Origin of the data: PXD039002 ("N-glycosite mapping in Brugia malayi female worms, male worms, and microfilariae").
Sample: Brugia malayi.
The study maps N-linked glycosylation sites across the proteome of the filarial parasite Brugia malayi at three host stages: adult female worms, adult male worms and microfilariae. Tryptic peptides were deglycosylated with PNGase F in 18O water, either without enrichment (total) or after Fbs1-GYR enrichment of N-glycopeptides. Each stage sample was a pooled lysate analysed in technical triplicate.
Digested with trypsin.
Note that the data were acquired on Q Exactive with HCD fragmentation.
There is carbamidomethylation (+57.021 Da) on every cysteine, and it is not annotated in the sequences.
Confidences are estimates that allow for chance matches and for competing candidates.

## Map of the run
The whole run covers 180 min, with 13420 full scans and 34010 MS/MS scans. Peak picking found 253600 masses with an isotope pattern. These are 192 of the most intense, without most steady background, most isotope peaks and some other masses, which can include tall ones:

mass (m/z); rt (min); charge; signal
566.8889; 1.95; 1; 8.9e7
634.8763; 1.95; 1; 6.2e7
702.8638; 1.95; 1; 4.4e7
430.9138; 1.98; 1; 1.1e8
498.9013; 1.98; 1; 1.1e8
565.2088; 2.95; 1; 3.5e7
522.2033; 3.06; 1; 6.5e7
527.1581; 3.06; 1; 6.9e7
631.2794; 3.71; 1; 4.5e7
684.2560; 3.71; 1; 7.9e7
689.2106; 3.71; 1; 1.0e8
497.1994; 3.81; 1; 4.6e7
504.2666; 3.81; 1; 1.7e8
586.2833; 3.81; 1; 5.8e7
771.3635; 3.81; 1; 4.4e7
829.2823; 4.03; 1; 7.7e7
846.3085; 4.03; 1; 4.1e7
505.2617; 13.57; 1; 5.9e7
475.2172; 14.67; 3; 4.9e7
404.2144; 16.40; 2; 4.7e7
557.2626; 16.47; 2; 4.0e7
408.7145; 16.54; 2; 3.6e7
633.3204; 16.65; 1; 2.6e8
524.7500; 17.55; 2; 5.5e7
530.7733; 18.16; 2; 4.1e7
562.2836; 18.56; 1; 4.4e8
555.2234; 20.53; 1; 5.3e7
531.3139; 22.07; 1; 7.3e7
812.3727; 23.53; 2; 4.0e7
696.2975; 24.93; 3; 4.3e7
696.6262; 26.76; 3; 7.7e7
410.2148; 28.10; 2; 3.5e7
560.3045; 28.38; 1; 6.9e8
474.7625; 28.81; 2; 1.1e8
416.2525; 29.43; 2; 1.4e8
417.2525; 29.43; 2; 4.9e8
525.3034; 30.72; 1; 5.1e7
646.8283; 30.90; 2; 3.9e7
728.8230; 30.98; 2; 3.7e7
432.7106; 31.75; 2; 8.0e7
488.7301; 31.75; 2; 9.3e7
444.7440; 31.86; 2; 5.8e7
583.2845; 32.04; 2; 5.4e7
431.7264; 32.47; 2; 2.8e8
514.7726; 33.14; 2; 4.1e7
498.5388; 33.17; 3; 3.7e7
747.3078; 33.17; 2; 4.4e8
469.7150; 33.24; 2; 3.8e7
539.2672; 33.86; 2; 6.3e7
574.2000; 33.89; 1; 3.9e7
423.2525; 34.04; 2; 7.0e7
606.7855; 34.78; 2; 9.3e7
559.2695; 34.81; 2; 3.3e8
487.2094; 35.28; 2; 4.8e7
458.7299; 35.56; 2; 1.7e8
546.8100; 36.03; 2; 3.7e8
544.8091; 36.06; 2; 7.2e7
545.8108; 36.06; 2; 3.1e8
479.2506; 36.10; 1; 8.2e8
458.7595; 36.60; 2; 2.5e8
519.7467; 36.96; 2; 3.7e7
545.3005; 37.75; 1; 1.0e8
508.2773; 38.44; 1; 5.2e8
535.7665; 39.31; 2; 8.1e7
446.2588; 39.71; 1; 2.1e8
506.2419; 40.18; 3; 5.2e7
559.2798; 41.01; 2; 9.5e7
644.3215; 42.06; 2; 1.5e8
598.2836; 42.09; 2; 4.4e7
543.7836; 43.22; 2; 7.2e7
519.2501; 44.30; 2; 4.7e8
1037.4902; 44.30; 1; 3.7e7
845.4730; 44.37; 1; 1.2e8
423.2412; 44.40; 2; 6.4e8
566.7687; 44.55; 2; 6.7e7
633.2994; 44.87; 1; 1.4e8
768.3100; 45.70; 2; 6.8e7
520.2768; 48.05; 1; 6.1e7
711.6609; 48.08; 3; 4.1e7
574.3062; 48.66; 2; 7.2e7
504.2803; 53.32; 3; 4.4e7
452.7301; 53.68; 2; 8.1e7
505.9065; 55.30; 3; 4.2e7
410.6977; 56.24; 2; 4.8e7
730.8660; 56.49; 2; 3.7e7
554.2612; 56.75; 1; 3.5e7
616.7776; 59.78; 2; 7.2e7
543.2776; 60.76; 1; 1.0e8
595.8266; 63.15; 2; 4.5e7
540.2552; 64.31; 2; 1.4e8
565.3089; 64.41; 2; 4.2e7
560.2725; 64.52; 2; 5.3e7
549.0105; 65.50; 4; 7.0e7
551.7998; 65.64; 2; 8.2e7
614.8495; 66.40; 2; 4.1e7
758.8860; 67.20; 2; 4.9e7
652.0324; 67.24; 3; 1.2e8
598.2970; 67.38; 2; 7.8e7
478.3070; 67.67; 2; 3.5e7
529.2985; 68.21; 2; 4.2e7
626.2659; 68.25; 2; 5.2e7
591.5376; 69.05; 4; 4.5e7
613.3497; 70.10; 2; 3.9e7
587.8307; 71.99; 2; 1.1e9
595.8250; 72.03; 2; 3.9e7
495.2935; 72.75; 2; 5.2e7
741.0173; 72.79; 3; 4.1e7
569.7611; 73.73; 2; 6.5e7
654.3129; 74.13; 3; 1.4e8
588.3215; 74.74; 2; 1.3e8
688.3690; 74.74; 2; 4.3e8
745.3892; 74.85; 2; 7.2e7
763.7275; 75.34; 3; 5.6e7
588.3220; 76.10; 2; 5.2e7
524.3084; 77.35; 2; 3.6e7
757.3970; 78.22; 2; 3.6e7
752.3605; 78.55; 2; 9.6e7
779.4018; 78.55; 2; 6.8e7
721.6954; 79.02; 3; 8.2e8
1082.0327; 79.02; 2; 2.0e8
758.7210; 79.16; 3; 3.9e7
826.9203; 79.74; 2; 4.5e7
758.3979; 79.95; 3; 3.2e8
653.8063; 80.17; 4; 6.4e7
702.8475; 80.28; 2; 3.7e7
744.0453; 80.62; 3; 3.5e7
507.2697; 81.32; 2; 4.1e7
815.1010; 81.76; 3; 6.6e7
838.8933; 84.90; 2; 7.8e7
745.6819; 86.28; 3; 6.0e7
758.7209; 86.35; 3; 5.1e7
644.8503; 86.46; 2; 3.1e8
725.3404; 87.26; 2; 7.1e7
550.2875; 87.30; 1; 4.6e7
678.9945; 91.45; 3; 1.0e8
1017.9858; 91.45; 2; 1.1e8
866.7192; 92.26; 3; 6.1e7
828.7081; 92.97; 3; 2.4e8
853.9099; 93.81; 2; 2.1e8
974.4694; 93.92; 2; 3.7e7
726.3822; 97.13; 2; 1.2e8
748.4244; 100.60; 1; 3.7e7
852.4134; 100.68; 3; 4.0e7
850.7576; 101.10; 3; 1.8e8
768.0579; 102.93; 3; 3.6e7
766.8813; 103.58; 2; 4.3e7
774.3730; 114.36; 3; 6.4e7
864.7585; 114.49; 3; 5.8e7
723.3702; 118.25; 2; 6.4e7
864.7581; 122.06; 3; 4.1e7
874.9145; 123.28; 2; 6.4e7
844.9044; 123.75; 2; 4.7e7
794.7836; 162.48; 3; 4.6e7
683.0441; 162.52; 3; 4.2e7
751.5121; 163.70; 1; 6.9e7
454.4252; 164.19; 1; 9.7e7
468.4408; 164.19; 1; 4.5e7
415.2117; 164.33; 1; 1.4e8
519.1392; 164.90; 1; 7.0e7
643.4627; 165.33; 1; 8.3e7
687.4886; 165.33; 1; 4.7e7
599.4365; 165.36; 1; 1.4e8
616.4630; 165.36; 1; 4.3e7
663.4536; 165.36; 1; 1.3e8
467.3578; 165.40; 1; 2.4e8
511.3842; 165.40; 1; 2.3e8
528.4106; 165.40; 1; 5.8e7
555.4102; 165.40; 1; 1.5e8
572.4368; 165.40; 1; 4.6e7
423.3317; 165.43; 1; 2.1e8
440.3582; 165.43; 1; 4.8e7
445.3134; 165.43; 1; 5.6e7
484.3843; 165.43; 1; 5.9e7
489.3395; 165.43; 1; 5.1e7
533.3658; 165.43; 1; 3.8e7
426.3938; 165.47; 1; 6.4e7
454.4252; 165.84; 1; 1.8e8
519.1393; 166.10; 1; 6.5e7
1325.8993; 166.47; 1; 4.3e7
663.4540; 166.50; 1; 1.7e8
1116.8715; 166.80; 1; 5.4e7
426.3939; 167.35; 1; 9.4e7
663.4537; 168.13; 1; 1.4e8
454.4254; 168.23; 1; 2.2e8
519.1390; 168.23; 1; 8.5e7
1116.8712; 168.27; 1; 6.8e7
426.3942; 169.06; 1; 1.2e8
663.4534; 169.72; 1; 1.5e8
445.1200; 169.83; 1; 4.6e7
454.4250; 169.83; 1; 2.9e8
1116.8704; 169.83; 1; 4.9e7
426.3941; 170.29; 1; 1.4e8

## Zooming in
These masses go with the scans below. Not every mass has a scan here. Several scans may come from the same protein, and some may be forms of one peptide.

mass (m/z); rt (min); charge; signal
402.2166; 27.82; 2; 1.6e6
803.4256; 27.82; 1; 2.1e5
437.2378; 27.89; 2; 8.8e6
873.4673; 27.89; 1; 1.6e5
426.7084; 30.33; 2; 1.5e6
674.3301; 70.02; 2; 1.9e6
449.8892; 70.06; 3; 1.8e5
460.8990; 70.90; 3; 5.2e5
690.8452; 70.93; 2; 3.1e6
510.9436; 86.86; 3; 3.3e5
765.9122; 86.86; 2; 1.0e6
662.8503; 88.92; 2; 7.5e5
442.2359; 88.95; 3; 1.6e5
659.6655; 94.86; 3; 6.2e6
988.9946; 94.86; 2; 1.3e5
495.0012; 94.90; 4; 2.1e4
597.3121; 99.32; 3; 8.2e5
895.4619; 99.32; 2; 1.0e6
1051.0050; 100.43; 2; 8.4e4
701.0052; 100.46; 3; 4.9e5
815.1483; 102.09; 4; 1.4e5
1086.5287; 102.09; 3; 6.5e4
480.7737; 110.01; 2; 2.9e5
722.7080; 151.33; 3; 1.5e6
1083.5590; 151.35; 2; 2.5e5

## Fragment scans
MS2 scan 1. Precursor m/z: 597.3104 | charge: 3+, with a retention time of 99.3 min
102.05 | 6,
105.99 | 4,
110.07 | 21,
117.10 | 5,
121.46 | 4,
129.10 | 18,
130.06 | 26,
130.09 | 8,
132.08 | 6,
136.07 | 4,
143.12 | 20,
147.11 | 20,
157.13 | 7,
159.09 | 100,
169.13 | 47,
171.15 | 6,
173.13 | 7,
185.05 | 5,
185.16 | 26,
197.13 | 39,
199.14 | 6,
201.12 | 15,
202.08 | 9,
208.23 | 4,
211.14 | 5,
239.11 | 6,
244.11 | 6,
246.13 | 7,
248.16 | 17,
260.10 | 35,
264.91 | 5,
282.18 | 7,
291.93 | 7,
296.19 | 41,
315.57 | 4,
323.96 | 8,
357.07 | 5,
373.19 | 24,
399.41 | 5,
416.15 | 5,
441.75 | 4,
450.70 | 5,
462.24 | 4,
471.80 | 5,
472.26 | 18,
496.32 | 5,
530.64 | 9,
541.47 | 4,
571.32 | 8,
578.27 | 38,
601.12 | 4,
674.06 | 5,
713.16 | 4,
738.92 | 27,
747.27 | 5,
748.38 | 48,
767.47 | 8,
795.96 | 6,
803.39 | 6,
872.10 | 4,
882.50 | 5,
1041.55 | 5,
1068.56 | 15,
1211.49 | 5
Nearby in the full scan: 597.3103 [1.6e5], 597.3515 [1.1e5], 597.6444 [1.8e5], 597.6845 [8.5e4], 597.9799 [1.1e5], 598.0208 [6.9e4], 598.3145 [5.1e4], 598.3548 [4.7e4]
Candidates:
  VCLVVIDGWGISNETK (secure)
Source protein: 2,3-bisphosphoglycerate-independent phosphoglycerate mutase (ipgm-1, Q4VWF8)
Labelled peaks:
- immonium E, 102.05
- y1-H2O+, 129.10
- y1-NH3+, 130.09
- y1+, 147.11
- immonium W, 159.09
- y4++, 246.13
- y2+, 248.16
- b2+, 260.10
- b3+, 373.19
- int(DGWG), 416.15
- b4+, 472.26
- b5+, 571.32
- y5+, 578.27
- y7+, 748.38

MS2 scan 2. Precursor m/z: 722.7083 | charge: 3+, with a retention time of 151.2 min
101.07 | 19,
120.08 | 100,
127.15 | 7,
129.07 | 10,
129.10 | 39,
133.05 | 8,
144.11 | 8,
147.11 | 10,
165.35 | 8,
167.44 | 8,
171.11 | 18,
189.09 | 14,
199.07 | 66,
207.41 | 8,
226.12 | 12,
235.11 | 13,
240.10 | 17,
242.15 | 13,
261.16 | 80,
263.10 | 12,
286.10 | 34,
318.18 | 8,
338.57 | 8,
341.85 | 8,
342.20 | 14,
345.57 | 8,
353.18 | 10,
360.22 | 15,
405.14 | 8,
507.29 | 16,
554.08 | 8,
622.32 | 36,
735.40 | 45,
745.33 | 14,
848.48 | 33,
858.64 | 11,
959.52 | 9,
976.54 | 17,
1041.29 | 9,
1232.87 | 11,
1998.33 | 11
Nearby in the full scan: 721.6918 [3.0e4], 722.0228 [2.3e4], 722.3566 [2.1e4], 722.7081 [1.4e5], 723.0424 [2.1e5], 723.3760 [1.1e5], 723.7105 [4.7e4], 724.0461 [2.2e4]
Candidates:
  DTSPTSGVGFLQQLIDFVNK (probable)
Source protein: 2,3-bisphosphoglycerate-independent phosphoglycerate mutase (ipgm-1, Q4VWF8)
Labelled peaks:
- immonium Q, 101.07
- immonium F, 120.08
- y1-H2O+, 129.10
- y1+, 147.11
- a2+, 189.09
- b2-H2O+, 199.07
- int(DF-CO), 235.11
- int(LQ), 242.15
- y2+, 261.16
- int(DF), 263.10
- b3-H2O+, 286.10
- int(GFL), 318.18
- int(LID), 342.20
- y3+, 360.22
- y4+, 507.29
- y5+, 622.32
- y6+, 735.40
- b8+, 745.33
- y7+, 848.48
- y8-NH3+, 959.52
- y8+, 976.54

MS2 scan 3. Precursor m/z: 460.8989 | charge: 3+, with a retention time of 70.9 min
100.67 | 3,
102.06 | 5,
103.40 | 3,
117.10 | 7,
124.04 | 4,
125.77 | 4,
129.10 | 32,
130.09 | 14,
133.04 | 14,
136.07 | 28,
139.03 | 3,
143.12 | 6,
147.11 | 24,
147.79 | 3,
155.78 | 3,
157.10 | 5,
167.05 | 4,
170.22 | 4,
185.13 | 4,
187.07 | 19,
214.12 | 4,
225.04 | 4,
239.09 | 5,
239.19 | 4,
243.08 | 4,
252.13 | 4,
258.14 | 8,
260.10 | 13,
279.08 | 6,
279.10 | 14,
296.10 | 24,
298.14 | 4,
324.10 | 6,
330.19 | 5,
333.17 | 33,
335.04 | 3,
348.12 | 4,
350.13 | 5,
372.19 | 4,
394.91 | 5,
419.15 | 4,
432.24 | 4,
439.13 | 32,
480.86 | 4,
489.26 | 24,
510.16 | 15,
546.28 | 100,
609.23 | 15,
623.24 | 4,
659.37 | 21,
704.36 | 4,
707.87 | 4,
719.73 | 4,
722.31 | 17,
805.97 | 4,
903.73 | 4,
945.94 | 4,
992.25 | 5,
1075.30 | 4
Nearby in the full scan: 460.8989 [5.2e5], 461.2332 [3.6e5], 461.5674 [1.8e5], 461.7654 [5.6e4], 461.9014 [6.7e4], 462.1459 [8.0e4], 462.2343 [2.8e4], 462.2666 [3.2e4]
Candidates:
  VCYDALIGGVGEK (secure)
Source protein: 2,3-bisphosphoglycerate-independent phosphoglycerate mutase (ipgm-1, Q4VWF8)
Labelled peaks:
- immonium E, 102.06
- y1-H2O+, 129.10
- y1-NH3+, 130.09
- immonium C(cam), 133.04
- immonium Y, 136.07
- y1+, 147.11
- int(GV), 157.10
- int(AL), 185.13
- int(DA), 187.07
- int(GGV), 214.12
- y2-H2O+, 258.14
- b2+, 260.10
- int(YD), 279.10
- int(CY-CO), 296.10
- int(CY), 324.10
- y7++, 330.19
- y3+, 333.17
- int(YDA), 350.13
- y4+, 432.24
- int(CYD), 439.13
- y5+, 489.26
- int(CYDA), 510.16
- y6+, 546.28
- b5+, 609.23
- y7+, 659.37
- b6+, 722.31

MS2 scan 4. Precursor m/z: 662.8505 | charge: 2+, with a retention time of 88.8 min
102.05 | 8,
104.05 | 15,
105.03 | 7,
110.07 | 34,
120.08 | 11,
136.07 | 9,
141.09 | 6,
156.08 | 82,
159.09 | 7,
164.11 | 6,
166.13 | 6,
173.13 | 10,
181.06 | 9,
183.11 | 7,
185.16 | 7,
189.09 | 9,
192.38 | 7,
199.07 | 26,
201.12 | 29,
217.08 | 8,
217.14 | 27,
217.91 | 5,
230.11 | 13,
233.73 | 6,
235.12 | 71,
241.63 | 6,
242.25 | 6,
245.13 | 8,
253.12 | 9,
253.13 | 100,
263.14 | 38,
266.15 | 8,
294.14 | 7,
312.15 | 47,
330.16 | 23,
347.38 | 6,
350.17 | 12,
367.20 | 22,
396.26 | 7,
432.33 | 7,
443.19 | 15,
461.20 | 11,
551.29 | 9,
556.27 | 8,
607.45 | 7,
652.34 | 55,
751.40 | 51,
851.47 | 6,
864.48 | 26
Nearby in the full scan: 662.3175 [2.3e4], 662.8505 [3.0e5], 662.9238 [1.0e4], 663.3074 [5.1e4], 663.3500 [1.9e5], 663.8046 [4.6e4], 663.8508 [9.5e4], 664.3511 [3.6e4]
Candidates:
  ESLMLVTALNPH (secure)
Source protein: fumarate hydratase (Bma-fum-1, A0A4E9FCM9)
Labelled peaks:
- a1+, 102.05
- immonium M, 104.05
- immonium H, 110.07
- y1+, 156.08
- int(SL-CO), 173.13
- int(SL-H2O), 183.11
- a2+, 189.09
- b2-H2O+, 199.07
- int(SL), 201.12
- b2+, 217.08
- int(LM-CO), 217.14
- y2-H2O+, 235.12
- int(LM), 245.13
- y2+, 253.13
- b3-H2O+, 312.15
- b3+, 330.16
- b4-H2O+, 443.19
- b4+, 461.20
- y5+, 551.29
- b5-H2O+, 556.27
- y6+, 652.34
- y7+, 751.40
- y8+, 864.48

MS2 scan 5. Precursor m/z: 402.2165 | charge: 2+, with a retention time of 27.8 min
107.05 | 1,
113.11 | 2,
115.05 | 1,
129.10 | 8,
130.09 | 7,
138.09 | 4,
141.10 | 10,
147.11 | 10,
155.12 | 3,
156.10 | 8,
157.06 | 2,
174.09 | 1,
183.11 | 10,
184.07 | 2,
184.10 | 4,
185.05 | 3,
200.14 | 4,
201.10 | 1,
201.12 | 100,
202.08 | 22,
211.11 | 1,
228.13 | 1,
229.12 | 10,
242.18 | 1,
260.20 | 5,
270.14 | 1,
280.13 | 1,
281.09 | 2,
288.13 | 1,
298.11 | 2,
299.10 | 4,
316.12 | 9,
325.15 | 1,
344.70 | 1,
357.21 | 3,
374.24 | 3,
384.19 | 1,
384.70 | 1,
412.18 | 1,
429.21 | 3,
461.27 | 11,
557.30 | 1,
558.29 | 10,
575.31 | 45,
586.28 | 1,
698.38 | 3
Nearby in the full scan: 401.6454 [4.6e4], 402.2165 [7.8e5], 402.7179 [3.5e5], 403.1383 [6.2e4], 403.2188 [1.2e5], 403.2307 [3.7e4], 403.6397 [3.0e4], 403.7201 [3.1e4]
Candidates:
  DLNSNIK (secure)
Source protein: 2,3-bisphosphoglycerate-independent phosphoglycerate mutase (ipgm-1, Q4VWF8)
Labelled peaks:
- y1-H2O+, 129.10
- y1-NH3+, 130.09
- y1+, 147.11
- int(NS-CO), 174.09
- int(NS-H2O), 184.07
- int(LN-CO), 200.14
- a2+, 201.12
- int(NS), 202.08
- b2-H2O+, 211.11
- int(LN), 228.13
- b2+, 229.12
- y2-H2O+, 242.18
- y2+, 260.20
- int(NSN-H2O), 298.11
- int(NSN), 316.12
- b3-H2O+, 325.15
- y6++, 344.70
- y3-NH3+, 357.21
- y3+, 374.24
- b4-H2O+, 412.18
- int(LNSN), 429.21
- y4+, 461.27
- y5-H2O+, 557.30
- y5-NH3+, 558.29
- y5+, 575.31

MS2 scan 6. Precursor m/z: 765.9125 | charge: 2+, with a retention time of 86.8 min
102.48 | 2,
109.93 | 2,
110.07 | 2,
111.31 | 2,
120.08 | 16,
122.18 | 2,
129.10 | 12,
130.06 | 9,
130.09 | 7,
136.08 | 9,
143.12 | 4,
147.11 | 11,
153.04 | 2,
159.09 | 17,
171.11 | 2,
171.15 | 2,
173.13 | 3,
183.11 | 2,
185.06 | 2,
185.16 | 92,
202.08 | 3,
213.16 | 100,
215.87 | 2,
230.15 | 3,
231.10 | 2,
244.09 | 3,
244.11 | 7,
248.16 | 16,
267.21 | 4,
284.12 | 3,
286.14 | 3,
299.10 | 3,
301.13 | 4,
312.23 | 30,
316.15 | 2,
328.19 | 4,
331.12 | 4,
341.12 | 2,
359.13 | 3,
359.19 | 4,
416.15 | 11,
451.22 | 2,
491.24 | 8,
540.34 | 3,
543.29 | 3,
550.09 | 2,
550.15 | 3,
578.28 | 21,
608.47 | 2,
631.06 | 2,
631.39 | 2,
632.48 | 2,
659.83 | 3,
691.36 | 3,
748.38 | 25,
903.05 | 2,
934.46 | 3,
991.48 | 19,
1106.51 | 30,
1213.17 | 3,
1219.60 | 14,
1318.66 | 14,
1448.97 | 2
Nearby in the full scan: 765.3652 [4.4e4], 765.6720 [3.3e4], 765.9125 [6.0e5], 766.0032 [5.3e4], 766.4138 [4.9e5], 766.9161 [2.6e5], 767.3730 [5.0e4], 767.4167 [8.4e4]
Compared with scan 1, this peptide measures about 259.10 Da lighter. Shared peaks include that scan's y1+, y2+, y5+ and y7+. Shifted by that mass: that scan's b4+ to 213.16 (b2+ here), b5+ to 312.23 (b3+ here).
Candidates:
  LVVIDGWGISNETK (secure)
Source protein: 2,3-bisphosphoglycerate-independent phosphoglycerate mutase (ipgm-1, Q4VWF8)
Labelled peaks:
- y1-H2O+, 129.10
- y1-NH3+, 130.09
- int(GI-CO), 143.12
- y1+, 147.11
- immonium W, 159.09
- int(GI), 171.11
- a2+, 185.16
- int(SN), 202.08
- b2+, 213.16
- y2-H2O+, 230.15
- int(ET), 231.10
- int(NE), 244.09
- int(GW), 244.11
- y2+, 248.16
- int(IDG), 286.14
- int(GWG), 301.13
- b3+, 312.23
- int(VID), 328.19
- int(SNE), 331.12
- int(DGW), 359.13
- y3-H2O+, 359.19
- int(DGWG), 416.15
- y4+, 491.24
- b5+, 540.34
- y5+, 578.28
- y12++, 659.83
- y6+, 691.36
- y7+, 748.38
- y8+, 934.46
- y9+, 991.48
- y10+, 1106.51
- y11+, 1219.60
- y12+, 1318.66

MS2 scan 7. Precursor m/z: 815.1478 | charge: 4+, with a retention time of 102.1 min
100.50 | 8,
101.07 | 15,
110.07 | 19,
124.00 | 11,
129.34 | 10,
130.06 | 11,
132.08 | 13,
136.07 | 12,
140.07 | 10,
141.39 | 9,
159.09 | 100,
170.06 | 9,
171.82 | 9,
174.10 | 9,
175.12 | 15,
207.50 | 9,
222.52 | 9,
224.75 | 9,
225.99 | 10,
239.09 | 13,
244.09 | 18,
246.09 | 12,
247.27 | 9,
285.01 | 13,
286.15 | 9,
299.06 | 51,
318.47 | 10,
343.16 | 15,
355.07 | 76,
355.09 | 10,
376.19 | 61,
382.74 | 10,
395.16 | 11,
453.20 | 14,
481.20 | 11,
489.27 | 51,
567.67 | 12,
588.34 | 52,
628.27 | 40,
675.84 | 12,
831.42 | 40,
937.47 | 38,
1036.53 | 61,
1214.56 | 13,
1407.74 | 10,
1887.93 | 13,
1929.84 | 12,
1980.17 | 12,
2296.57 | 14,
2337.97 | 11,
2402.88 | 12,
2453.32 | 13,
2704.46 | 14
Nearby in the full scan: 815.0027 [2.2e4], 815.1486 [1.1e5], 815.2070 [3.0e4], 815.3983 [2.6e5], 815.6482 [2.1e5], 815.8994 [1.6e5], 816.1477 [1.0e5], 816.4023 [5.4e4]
Candidates:
  LDDHFPLVVWQTGSGTQSNMNVNEVISNR (probable)
Source protein: fumarate hydratase (Bma-fum-1, A0A4E9FCM9)
Labelled peaks:
- immonium Q, 101.07
- immonium H, 110.07
- immonium W, 159.09
- y1+, 175.12
- int(NE), 244.09
- int(NM), 246.09
- int(VW), 286.15
- int(VNE), 343.16
- y3+, 376.19
- a4+, 453.20
- b4+, 481.20
- y4+, 489.27
- y5+, 588.34
- b5+, 628.27
- b11++, 675.84
- y7+, 831.42
- b8+, 937.47
- b9+, 1036.53

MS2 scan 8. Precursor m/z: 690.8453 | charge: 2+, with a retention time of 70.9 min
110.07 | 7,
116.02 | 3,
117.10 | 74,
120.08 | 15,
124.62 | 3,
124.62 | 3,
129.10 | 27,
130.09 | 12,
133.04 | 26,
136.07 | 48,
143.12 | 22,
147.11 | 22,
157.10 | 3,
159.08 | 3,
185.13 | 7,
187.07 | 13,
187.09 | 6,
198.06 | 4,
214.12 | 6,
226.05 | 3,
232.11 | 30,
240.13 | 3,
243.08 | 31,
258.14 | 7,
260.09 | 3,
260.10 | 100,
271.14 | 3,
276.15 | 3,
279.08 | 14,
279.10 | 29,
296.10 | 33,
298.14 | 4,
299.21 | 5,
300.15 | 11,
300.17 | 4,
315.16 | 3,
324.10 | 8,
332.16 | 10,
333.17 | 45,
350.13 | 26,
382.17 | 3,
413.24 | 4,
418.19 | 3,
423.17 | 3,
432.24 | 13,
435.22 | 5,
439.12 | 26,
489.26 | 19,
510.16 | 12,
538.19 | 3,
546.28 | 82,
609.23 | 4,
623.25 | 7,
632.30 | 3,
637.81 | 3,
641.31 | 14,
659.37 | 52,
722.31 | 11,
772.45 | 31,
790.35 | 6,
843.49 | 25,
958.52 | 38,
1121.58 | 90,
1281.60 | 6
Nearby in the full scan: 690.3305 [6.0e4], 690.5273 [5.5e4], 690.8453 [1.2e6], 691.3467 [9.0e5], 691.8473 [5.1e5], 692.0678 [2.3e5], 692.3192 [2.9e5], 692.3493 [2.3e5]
The same neutral mass as scan 3, in a different charge state and at about the same time. The peaks in common include scan 3's b5+, b6+, y1+, y3+, y4+, y5+, y6+ and y7+.
Candidates:
  VCYDALIGGVGEK (secure)
Source protein: 2,3-bisphosphoglycerate-independent phosphoglycerate mutase (ipgm-1, Q4VWF8)
Labelled peaks:
- y1-H2O+, 129.10
- y1-NH3+, 130.09
- immonium C(cam), 133.04
- immonium Y, 136.07
- y1+, 147.11
- int(GV), 157.10
- int(DA-CO), 159.08
- int(AL), 185.13
- int(DA), 187.07
- int(GGV), 214.12
- a2+, 232.11
- y2-H2O+, 258.14
- b2+, 260.10
- int(GGVG), 271.14
- y2+, 276.15
- int(YD), 279.10
- int(CY-CO), 296.10
- int(DAL), 300.15
- y3-H2O+, 315.16
- int(CY), 324.10
- y3+, 333.17
- int(YDA), 350.13
- int(DALI), 413.24
- b3+, 423.17
- y4+, 432.24
- int(CYD), 439.12
- y5+, 489.26
- int(CYDA), 510.16
- b4+, 538.19
- y6+, 546.28
- b5+, 609.23
- y12-H2O++, 632.30
- y12++, 641.31
- y7+, 659.37
- b6+, 722.31
- y8+, 772.45
- y9+, 843.49
- y10+, 958.52
- y11+, 1121.58
- y12+, 1281.60

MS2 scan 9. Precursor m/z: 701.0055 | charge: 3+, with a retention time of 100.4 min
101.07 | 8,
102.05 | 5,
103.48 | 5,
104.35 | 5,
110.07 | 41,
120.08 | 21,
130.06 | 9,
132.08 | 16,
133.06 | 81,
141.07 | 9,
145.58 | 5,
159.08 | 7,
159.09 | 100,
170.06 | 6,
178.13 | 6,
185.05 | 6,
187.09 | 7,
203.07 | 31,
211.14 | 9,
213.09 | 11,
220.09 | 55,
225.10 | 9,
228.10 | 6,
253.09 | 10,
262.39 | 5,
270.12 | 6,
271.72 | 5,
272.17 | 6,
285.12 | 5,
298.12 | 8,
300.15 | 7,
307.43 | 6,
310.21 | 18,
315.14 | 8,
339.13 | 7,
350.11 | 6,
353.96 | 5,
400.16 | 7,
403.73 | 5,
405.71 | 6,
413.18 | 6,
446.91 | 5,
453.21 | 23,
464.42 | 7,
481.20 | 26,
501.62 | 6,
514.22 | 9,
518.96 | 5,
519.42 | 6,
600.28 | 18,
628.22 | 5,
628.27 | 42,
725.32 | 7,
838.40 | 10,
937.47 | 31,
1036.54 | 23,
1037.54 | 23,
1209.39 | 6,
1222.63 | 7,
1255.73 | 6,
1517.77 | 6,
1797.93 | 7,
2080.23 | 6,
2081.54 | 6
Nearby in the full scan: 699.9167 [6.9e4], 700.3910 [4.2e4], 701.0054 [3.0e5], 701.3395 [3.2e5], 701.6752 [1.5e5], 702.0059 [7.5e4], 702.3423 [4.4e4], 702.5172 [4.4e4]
Relative to scan 7, this peptide measures about 1156.57 Da lighter. Shared peaks include scan 7's b4+, b5+, b8+ and b9+.
Candidates:
  LDDHFPLVVWQTGSGTQSN (secure)
Source protein: fumarate hydratase (Bma-fum-1, A0A4E9FCM9)
Labelled peaks:
- immonium Q, 101.07
- immonium H, 110.07
- immonium F, 120.08
- y1+, 133.06
- int(TG-H2O), 141.07
- int(TG), 159.08
- immonium W, 159.09
- y2-NH3+, 203.07
- int(PL), 211.14
- y2+, 220.09
- int(DH-CO), 225.10
- int(DH), 253.09
- int(PLV), 310.21
- int(WQ), 315.14
- int(DHF), 400.16
- a4+, 453.21
- b4+, 481.20
- a5+, 600.28
- b5+, 628.27
- b6+, 725.32
- b7+, 838.40
- b8+, 937.47
- b9+, 1036.54
- b9+ isotope, 1037.54
- b10+, 1222.63

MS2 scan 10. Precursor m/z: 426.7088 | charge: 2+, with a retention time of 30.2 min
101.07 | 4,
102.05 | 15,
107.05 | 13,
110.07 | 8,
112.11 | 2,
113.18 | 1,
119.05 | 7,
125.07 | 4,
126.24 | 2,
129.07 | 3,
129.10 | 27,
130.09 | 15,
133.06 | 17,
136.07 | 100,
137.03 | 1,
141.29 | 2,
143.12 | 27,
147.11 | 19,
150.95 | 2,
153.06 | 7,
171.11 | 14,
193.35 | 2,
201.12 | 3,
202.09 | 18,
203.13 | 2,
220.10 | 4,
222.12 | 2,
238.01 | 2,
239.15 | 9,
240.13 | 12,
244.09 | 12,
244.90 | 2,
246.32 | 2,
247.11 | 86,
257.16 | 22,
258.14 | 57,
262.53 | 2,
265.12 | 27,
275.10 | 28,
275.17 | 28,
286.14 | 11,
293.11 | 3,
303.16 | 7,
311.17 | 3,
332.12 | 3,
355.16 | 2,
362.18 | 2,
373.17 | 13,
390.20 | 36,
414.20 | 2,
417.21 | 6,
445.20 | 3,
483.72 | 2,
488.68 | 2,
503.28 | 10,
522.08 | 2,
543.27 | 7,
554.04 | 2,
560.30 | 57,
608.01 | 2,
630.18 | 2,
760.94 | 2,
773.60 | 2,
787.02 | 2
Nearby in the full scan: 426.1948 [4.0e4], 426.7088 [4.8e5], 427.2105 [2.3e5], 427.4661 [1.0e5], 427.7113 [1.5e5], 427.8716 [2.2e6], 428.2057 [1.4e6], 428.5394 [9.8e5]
Candidates:
  EYGLDQK (secure)
Source protein: fumarate hydratase (Bma-fum-1, A0A4E9FCM9)
Labelled peaks:
- immonium Q, 101.07
- a1+, 102.05
- y1-H2O+, 129.10
- y1-NH3+, 130.09
- immonium Y, 136.07
- int(GL-CO), 143.12
- y1+, 147.11
- int(GL), 171.11
- int(DQ), 244.09
- y2-H2O+, 257.16
- y2-NH3+, 258.14
- a2+, 265.12
- b2-H2O+, 275.10
- y2+, 275.17
- int(GLD), 286.14
- b2+, 293.11
- b3-H2O+, 332.12
- y6++, 362.18
- y3-NH3+, 373.17
- y3+, 390.20
- int(GLDQ), 414.20
- b4-H2O+, 445.20
- y4+, 503.28
- y5-NH3+, 543.27
- y5+, 560.30

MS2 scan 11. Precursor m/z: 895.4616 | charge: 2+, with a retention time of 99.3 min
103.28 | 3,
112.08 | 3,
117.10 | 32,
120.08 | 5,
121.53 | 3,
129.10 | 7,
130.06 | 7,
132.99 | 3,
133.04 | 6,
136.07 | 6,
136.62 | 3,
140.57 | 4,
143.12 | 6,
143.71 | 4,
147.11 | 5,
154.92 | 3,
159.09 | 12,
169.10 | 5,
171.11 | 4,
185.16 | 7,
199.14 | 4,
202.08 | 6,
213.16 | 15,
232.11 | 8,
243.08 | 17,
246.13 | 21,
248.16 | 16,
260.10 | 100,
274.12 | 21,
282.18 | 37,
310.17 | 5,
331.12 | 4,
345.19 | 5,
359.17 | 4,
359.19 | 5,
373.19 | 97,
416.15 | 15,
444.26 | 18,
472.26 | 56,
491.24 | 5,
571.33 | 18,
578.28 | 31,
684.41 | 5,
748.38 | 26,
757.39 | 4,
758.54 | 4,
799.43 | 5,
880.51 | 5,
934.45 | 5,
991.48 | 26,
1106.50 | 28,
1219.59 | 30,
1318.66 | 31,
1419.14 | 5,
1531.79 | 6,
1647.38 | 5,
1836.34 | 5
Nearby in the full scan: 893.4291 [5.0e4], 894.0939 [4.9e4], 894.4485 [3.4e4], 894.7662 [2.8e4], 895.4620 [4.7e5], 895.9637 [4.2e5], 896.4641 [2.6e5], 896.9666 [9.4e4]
The same neutral mass as scan 1, at another charge and at about the same time. The peaks in common include that scan's b2+, b3+, b4+, b5+, y1+, y2+, y5+ and y7+.
Candidates:
  VCLVVIDGWGISNETK (secure)
Source protein: 2,3-bisphosphoglycerate-independent phosphoglycerate mutase (ipgm-1, Q4VWF8)
Labelled peaks:
- y1-H2O+, 129.10
- immonium C(cam), 133.04
- int(GI-CO), 143.12
- y1+, 147.11
- immonium W, 159.09
- int(GI), 171.11
- int(LV-CO), 185.16
- int(VV), 199.14
- int(SN), 202.08
- int(LV), 213.16
- a2+, 232.11
- int(CL-CO), 246.13
- y2+, 248.16
- b2+, 260.10
- int(CL), 274.12
- int(SNE), 331.12
- a3+, 345.19
- y3-H2O+, 359.19
- b3+, 373.19
- int(DGWG), 416.15
- a4+, 444.26
- b4+, 472.26
- y4+, 491.24
- b5+, 571.33
- y5+, 578.28
- b6+, 684.41
- y7+, 748.38
- y14-NH3++, 757.39
- b7+, 799.43
- y8+, 934.45
- y9+, 991.48
- y10+, 1106.50
- y11+, 1219.59
- y12+, 1318.66

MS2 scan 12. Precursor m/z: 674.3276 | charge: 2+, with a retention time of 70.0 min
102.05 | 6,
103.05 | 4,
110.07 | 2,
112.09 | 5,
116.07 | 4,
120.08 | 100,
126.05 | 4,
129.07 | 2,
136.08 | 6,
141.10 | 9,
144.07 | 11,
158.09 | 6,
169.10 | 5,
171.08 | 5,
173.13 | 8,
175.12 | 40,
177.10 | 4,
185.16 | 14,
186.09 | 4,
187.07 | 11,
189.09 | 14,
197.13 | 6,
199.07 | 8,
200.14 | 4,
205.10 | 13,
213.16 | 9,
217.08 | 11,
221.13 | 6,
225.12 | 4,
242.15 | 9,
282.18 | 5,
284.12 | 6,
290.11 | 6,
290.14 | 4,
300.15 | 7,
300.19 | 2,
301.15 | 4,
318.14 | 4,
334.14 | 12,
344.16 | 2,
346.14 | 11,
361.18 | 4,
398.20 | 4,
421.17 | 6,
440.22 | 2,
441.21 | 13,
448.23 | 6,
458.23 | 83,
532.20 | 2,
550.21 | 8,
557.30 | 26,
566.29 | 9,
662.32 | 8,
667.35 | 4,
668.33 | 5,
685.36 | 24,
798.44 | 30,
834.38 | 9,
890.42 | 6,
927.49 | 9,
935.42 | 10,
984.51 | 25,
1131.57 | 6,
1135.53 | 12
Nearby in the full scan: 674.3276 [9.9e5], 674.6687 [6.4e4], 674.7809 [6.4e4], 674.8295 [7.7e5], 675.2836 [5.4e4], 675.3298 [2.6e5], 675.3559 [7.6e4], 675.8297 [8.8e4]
Candidates:
  DTFGELQVPADR (secure)
Source protein: fumarate hydratase (Bma-fum-1, A0A4E9FCM9)
Labelled peaks:
- immonium E, 102.05
- immonium R-NH3, 112.09
- immonium F, 120.08
- int(PA-CO), 141.10
- y1-NH3+, 158.09
- int(PA), 169.10
- y1+, 175.12
- int(FG-CO), 177.10
- int(GE), 187.07
- a2+, 189.09
- int(VP), 197.13
- b2-H2O+, 199.07
- int(FG), 205.10
- b2+, 217.08
- int(LQ), 242.15
- int(PAD), 284.12
- y2+, 290.14
- int(GEL), 300.15
- int(FGE), 334.14
- y3-NH3+, 344.16
- b3-H2O+, 346.14
- y3+, 361.18
- b4+, 421.17
- y4-H2O+, 440.22
- y4-NH3+, 441.21
- y4+, 458.23
- b5-H2O+, 532.20
- b5+, 550.21
- y5+, 557.30
- y10++, 566.29
- y6-H2O+, 667.35
- y6-NH3+, 668.33
- y6+, 685.36
- y7+, 798.44
- b8+, 890.42
- y8+, 927.49
- y9+, 984.51
- y10+, 1131.57
Likely interfering peptide: LVSLTGDVDCIR, charge 2, m/z 674.35; its peaks: b2+ 213.16, b3+ 300.19, y3+ 448.23, y5+ 662.32, y7+ 834.38, y8+ 935.42, y10+ 1135.53

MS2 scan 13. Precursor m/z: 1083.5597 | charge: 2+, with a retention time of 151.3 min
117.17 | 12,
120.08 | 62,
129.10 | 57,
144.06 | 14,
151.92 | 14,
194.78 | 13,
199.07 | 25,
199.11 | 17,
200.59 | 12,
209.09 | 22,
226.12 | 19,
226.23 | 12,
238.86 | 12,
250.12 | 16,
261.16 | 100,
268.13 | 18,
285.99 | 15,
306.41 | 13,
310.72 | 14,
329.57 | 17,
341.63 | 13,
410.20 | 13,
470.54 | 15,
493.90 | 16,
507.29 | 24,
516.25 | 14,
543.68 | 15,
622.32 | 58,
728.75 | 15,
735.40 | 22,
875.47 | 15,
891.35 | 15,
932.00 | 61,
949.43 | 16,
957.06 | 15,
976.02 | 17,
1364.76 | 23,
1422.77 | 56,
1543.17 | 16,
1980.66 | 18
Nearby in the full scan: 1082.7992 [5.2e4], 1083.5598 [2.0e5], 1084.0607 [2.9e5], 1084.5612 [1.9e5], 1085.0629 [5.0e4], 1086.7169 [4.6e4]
The same neutral mass as scan 2, in a different charge state and at about the same time. The peaks in common include that scan's y2+, y4+, y5+ and y6+.
Candidates:
  DTSPTSGVGFLQQLIDFVNK (probable)
Source protein: 2,3-bisphosphoglycerate-independent phosphoglycerate mutase (ipgm-1, Q4VWF8)
Labelled peaks:
- immonium F, 120.08
- y1-H2O+, 129.10
- b2-H2O+, 199.07
- int(PT), 199.11
- y2+, 261.16
- y4+, 507.29
- y5+, 622.32
- y6+, 735.40
- y17++, 932.00
- b10+, 949.43
- y11+, 1364.76

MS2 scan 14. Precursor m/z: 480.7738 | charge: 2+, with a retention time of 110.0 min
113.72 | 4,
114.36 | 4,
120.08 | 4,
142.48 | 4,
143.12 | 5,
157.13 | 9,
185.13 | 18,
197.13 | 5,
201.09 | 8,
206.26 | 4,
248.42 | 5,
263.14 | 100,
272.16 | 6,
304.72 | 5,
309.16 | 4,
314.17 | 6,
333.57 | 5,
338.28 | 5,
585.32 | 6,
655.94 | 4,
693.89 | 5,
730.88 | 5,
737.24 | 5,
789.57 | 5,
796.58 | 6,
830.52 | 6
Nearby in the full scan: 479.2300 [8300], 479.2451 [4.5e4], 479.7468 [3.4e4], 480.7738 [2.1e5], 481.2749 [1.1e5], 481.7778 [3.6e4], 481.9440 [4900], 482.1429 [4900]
Candidates:
  IAELTGLPF (secure)
Source protein: fumarate hydratase (Bma-fum-1, A0A4E9FCM9)
Labelled peaks:
- immonium F, 120.08
- a2+, 157.13
- b2+, 185.13
- int(AE), 201.09
- y2+, 263.14
- int(LTG), 272.16
- b3+, 314.17
- b6+, 585.32

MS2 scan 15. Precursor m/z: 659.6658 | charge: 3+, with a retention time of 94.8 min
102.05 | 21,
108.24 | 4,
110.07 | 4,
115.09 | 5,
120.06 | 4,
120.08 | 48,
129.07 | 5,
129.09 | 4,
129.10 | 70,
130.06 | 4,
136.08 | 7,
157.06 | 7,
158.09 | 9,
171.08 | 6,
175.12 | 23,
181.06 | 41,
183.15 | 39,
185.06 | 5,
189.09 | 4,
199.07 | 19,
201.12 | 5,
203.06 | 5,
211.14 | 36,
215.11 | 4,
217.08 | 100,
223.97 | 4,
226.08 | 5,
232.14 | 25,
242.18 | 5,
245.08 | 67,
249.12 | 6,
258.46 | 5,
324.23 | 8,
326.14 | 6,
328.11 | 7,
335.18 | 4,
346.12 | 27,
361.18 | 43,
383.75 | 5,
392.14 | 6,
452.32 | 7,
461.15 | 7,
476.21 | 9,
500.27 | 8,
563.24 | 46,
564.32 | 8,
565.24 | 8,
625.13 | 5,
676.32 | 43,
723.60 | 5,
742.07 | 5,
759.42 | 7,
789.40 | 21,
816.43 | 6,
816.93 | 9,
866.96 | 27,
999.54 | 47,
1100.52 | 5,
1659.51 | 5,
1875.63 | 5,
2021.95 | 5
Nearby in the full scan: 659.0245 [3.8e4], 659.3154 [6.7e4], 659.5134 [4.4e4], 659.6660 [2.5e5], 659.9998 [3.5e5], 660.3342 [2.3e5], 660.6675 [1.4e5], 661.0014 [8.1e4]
Candidates:
  DETDEFLKPIILSDEGR (secure)
Source protein: 2,3-bisphosphoglycerate-independent phosphoglycerate mutase (ipgm-1, Q4VWF8)
Labelled peaks:
- immonium E, 102.05
- immonium F, 120.08
- y1-NH3+, 158.09
- y1+, 175.12
- int(PI-CO), 183.15
- int(SD-H2O), 185.06
- int(LS), 201.12
- int(SD), 203.06
- int(PI), 211.14
- y2-NH3+, 215.11
- a2+, 217.08
- y2+, 232.14
- int(LK), 242.18
- b2+, 245.08
- int(PII), 324.23
- b3-H2O+, 328.11
- b3+, 346.12
- y3+, 361.18
- int(DEF), 392.14
- int(LKPI), 452.32
- b4+, 461.15
- y4+, 476.21
- y9++, 500.27
- y5+, 563.24
- y10++, 564.32
- y6+, 676.32
- y7+, 789.40
- y14++, 816.43
- y14++ isotope, 816.93
- y15++, 866.96
- y9+, 999.54

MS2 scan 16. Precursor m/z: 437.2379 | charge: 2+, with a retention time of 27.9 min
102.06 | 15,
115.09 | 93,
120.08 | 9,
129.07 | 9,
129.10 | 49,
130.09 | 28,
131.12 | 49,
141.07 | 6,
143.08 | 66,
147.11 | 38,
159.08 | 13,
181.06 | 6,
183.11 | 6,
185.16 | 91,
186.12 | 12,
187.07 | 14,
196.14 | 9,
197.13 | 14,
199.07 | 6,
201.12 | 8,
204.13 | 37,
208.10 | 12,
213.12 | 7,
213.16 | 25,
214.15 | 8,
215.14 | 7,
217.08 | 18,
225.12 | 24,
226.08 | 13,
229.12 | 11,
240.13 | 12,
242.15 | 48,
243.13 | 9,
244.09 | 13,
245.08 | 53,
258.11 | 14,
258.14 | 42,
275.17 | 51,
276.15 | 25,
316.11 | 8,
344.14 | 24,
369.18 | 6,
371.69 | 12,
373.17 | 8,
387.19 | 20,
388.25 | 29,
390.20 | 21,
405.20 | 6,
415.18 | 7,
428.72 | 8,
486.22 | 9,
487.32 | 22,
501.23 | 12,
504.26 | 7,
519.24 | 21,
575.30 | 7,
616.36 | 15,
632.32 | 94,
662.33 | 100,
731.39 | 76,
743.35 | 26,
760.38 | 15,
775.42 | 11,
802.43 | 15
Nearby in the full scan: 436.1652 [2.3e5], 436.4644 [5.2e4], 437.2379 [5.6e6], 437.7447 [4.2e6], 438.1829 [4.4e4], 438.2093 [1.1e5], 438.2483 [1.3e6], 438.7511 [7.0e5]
Candidates:
  AADEVIAGK (secure)
Source protein: fumarate hydratase (Bma-fum-1, A0A4E9FCM9)
Labelled peaks:
- immonium E, 102.06
- a2+, 115.09
- y1-H2O+, 129.10
- y1-NH3+, 130.09
- b2+, 143.08
- y1+, 147.11
- y2-H2O+, 186.12
- y2+, 204.13
- int(IAG), 242.15
- b3+, 258.11
- y3-NH3+, 258.14
- y3+, 275.17
- int(ADE), 316.11
- int(DEV), 344.14
- y4+, 388.25
- int(ADEV), 415.18
- precursor-NH3++, 428.72
- b5+, 486.22
- y5+, 487.32
- y6+, 616.36
- y7+, 731.39
- y8+, 802.43

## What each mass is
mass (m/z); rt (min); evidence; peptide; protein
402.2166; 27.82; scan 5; DLNSNIK; ipgm-1
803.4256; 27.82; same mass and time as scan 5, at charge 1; DLNSNIK; ipgm-1
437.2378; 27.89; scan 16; AADEVIAGK; Bma-fum-1
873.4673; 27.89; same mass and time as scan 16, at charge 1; AADEVIAGK; Bma-fum-1
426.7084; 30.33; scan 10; EYGLDQK; Bma-fum-1
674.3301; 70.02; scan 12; DTFGELQVPADR; Bma-fum-1
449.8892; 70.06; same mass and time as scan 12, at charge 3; DTFGELQVPADR; Bma-fum-1
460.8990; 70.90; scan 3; VCYDALIGGVGEK; ipgm-1
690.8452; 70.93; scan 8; VCYDALIGGVGEK; ipgm-1
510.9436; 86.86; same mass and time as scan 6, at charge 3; LVVIDGWGISNETK; ipgm-1
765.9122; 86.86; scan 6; LVVIDGWGISNETK; ipgm-1
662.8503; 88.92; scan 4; ESLMLVTALNPH; Bma-fum-1
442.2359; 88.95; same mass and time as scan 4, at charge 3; ESLMLVTALNPH; Bma-fum-1
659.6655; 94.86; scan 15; DETDEFLKPIILSDEGR; ipgm-1
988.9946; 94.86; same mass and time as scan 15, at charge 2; DETDEFLKPIILSDEGR; ipgm-1
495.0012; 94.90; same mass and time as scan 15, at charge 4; DETDEFLKPIILSDEGR; ipgm-1
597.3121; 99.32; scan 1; VCLVVIDGWGISNETK; ipgm-1
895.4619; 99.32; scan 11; VCLVVIDGWGISNETK; ipgm-1
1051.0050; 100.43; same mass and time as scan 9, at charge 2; LDDHFPLVVWQTGSGTQSN; Bma-fum-1
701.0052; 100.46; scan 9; LDDHFPLVVWQTGSGTQSN; Bma-fum-1
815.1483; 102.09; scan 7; LDDHFPLVVWQTGSGTQSNMNVNEVISNR; Bma-fum-1
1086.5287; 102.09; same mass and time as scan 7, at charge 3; LDDHFPLVVWQTGSGTQSNMNVNEVISNR; Bma-fum-1
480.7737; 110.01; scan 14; IAELTGLPF; Bma-fum-1
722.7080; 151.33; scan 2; DTSPTSGVGFLQQLIDFVNK; ipgm-1
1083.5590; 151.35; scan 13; DTSPTSGVGFLQQLIDFVNK; ipgm-1

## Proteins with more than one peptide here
- Scans 1, 2, 3, 5, 6, 8, 11, 13 and 15: 6 peptides of 2,3-bisphosphoglycerate-independent phosphoglycerate mutase (ipgm-1, Q4VWF8). These scans cover residues 8-23, 155-174, 201-213, 230-246 and 277-283 of its 515 residues.
- Scans 4, 7, 9, 10, 12, 14 and 16: 7 peptides of fumarate hydratase (Bma-fum-1, A0A4E9FCM9). These scans cover residues 49-60, 103-109, 117-154, 291-299 and 445-456 of its 504 residues.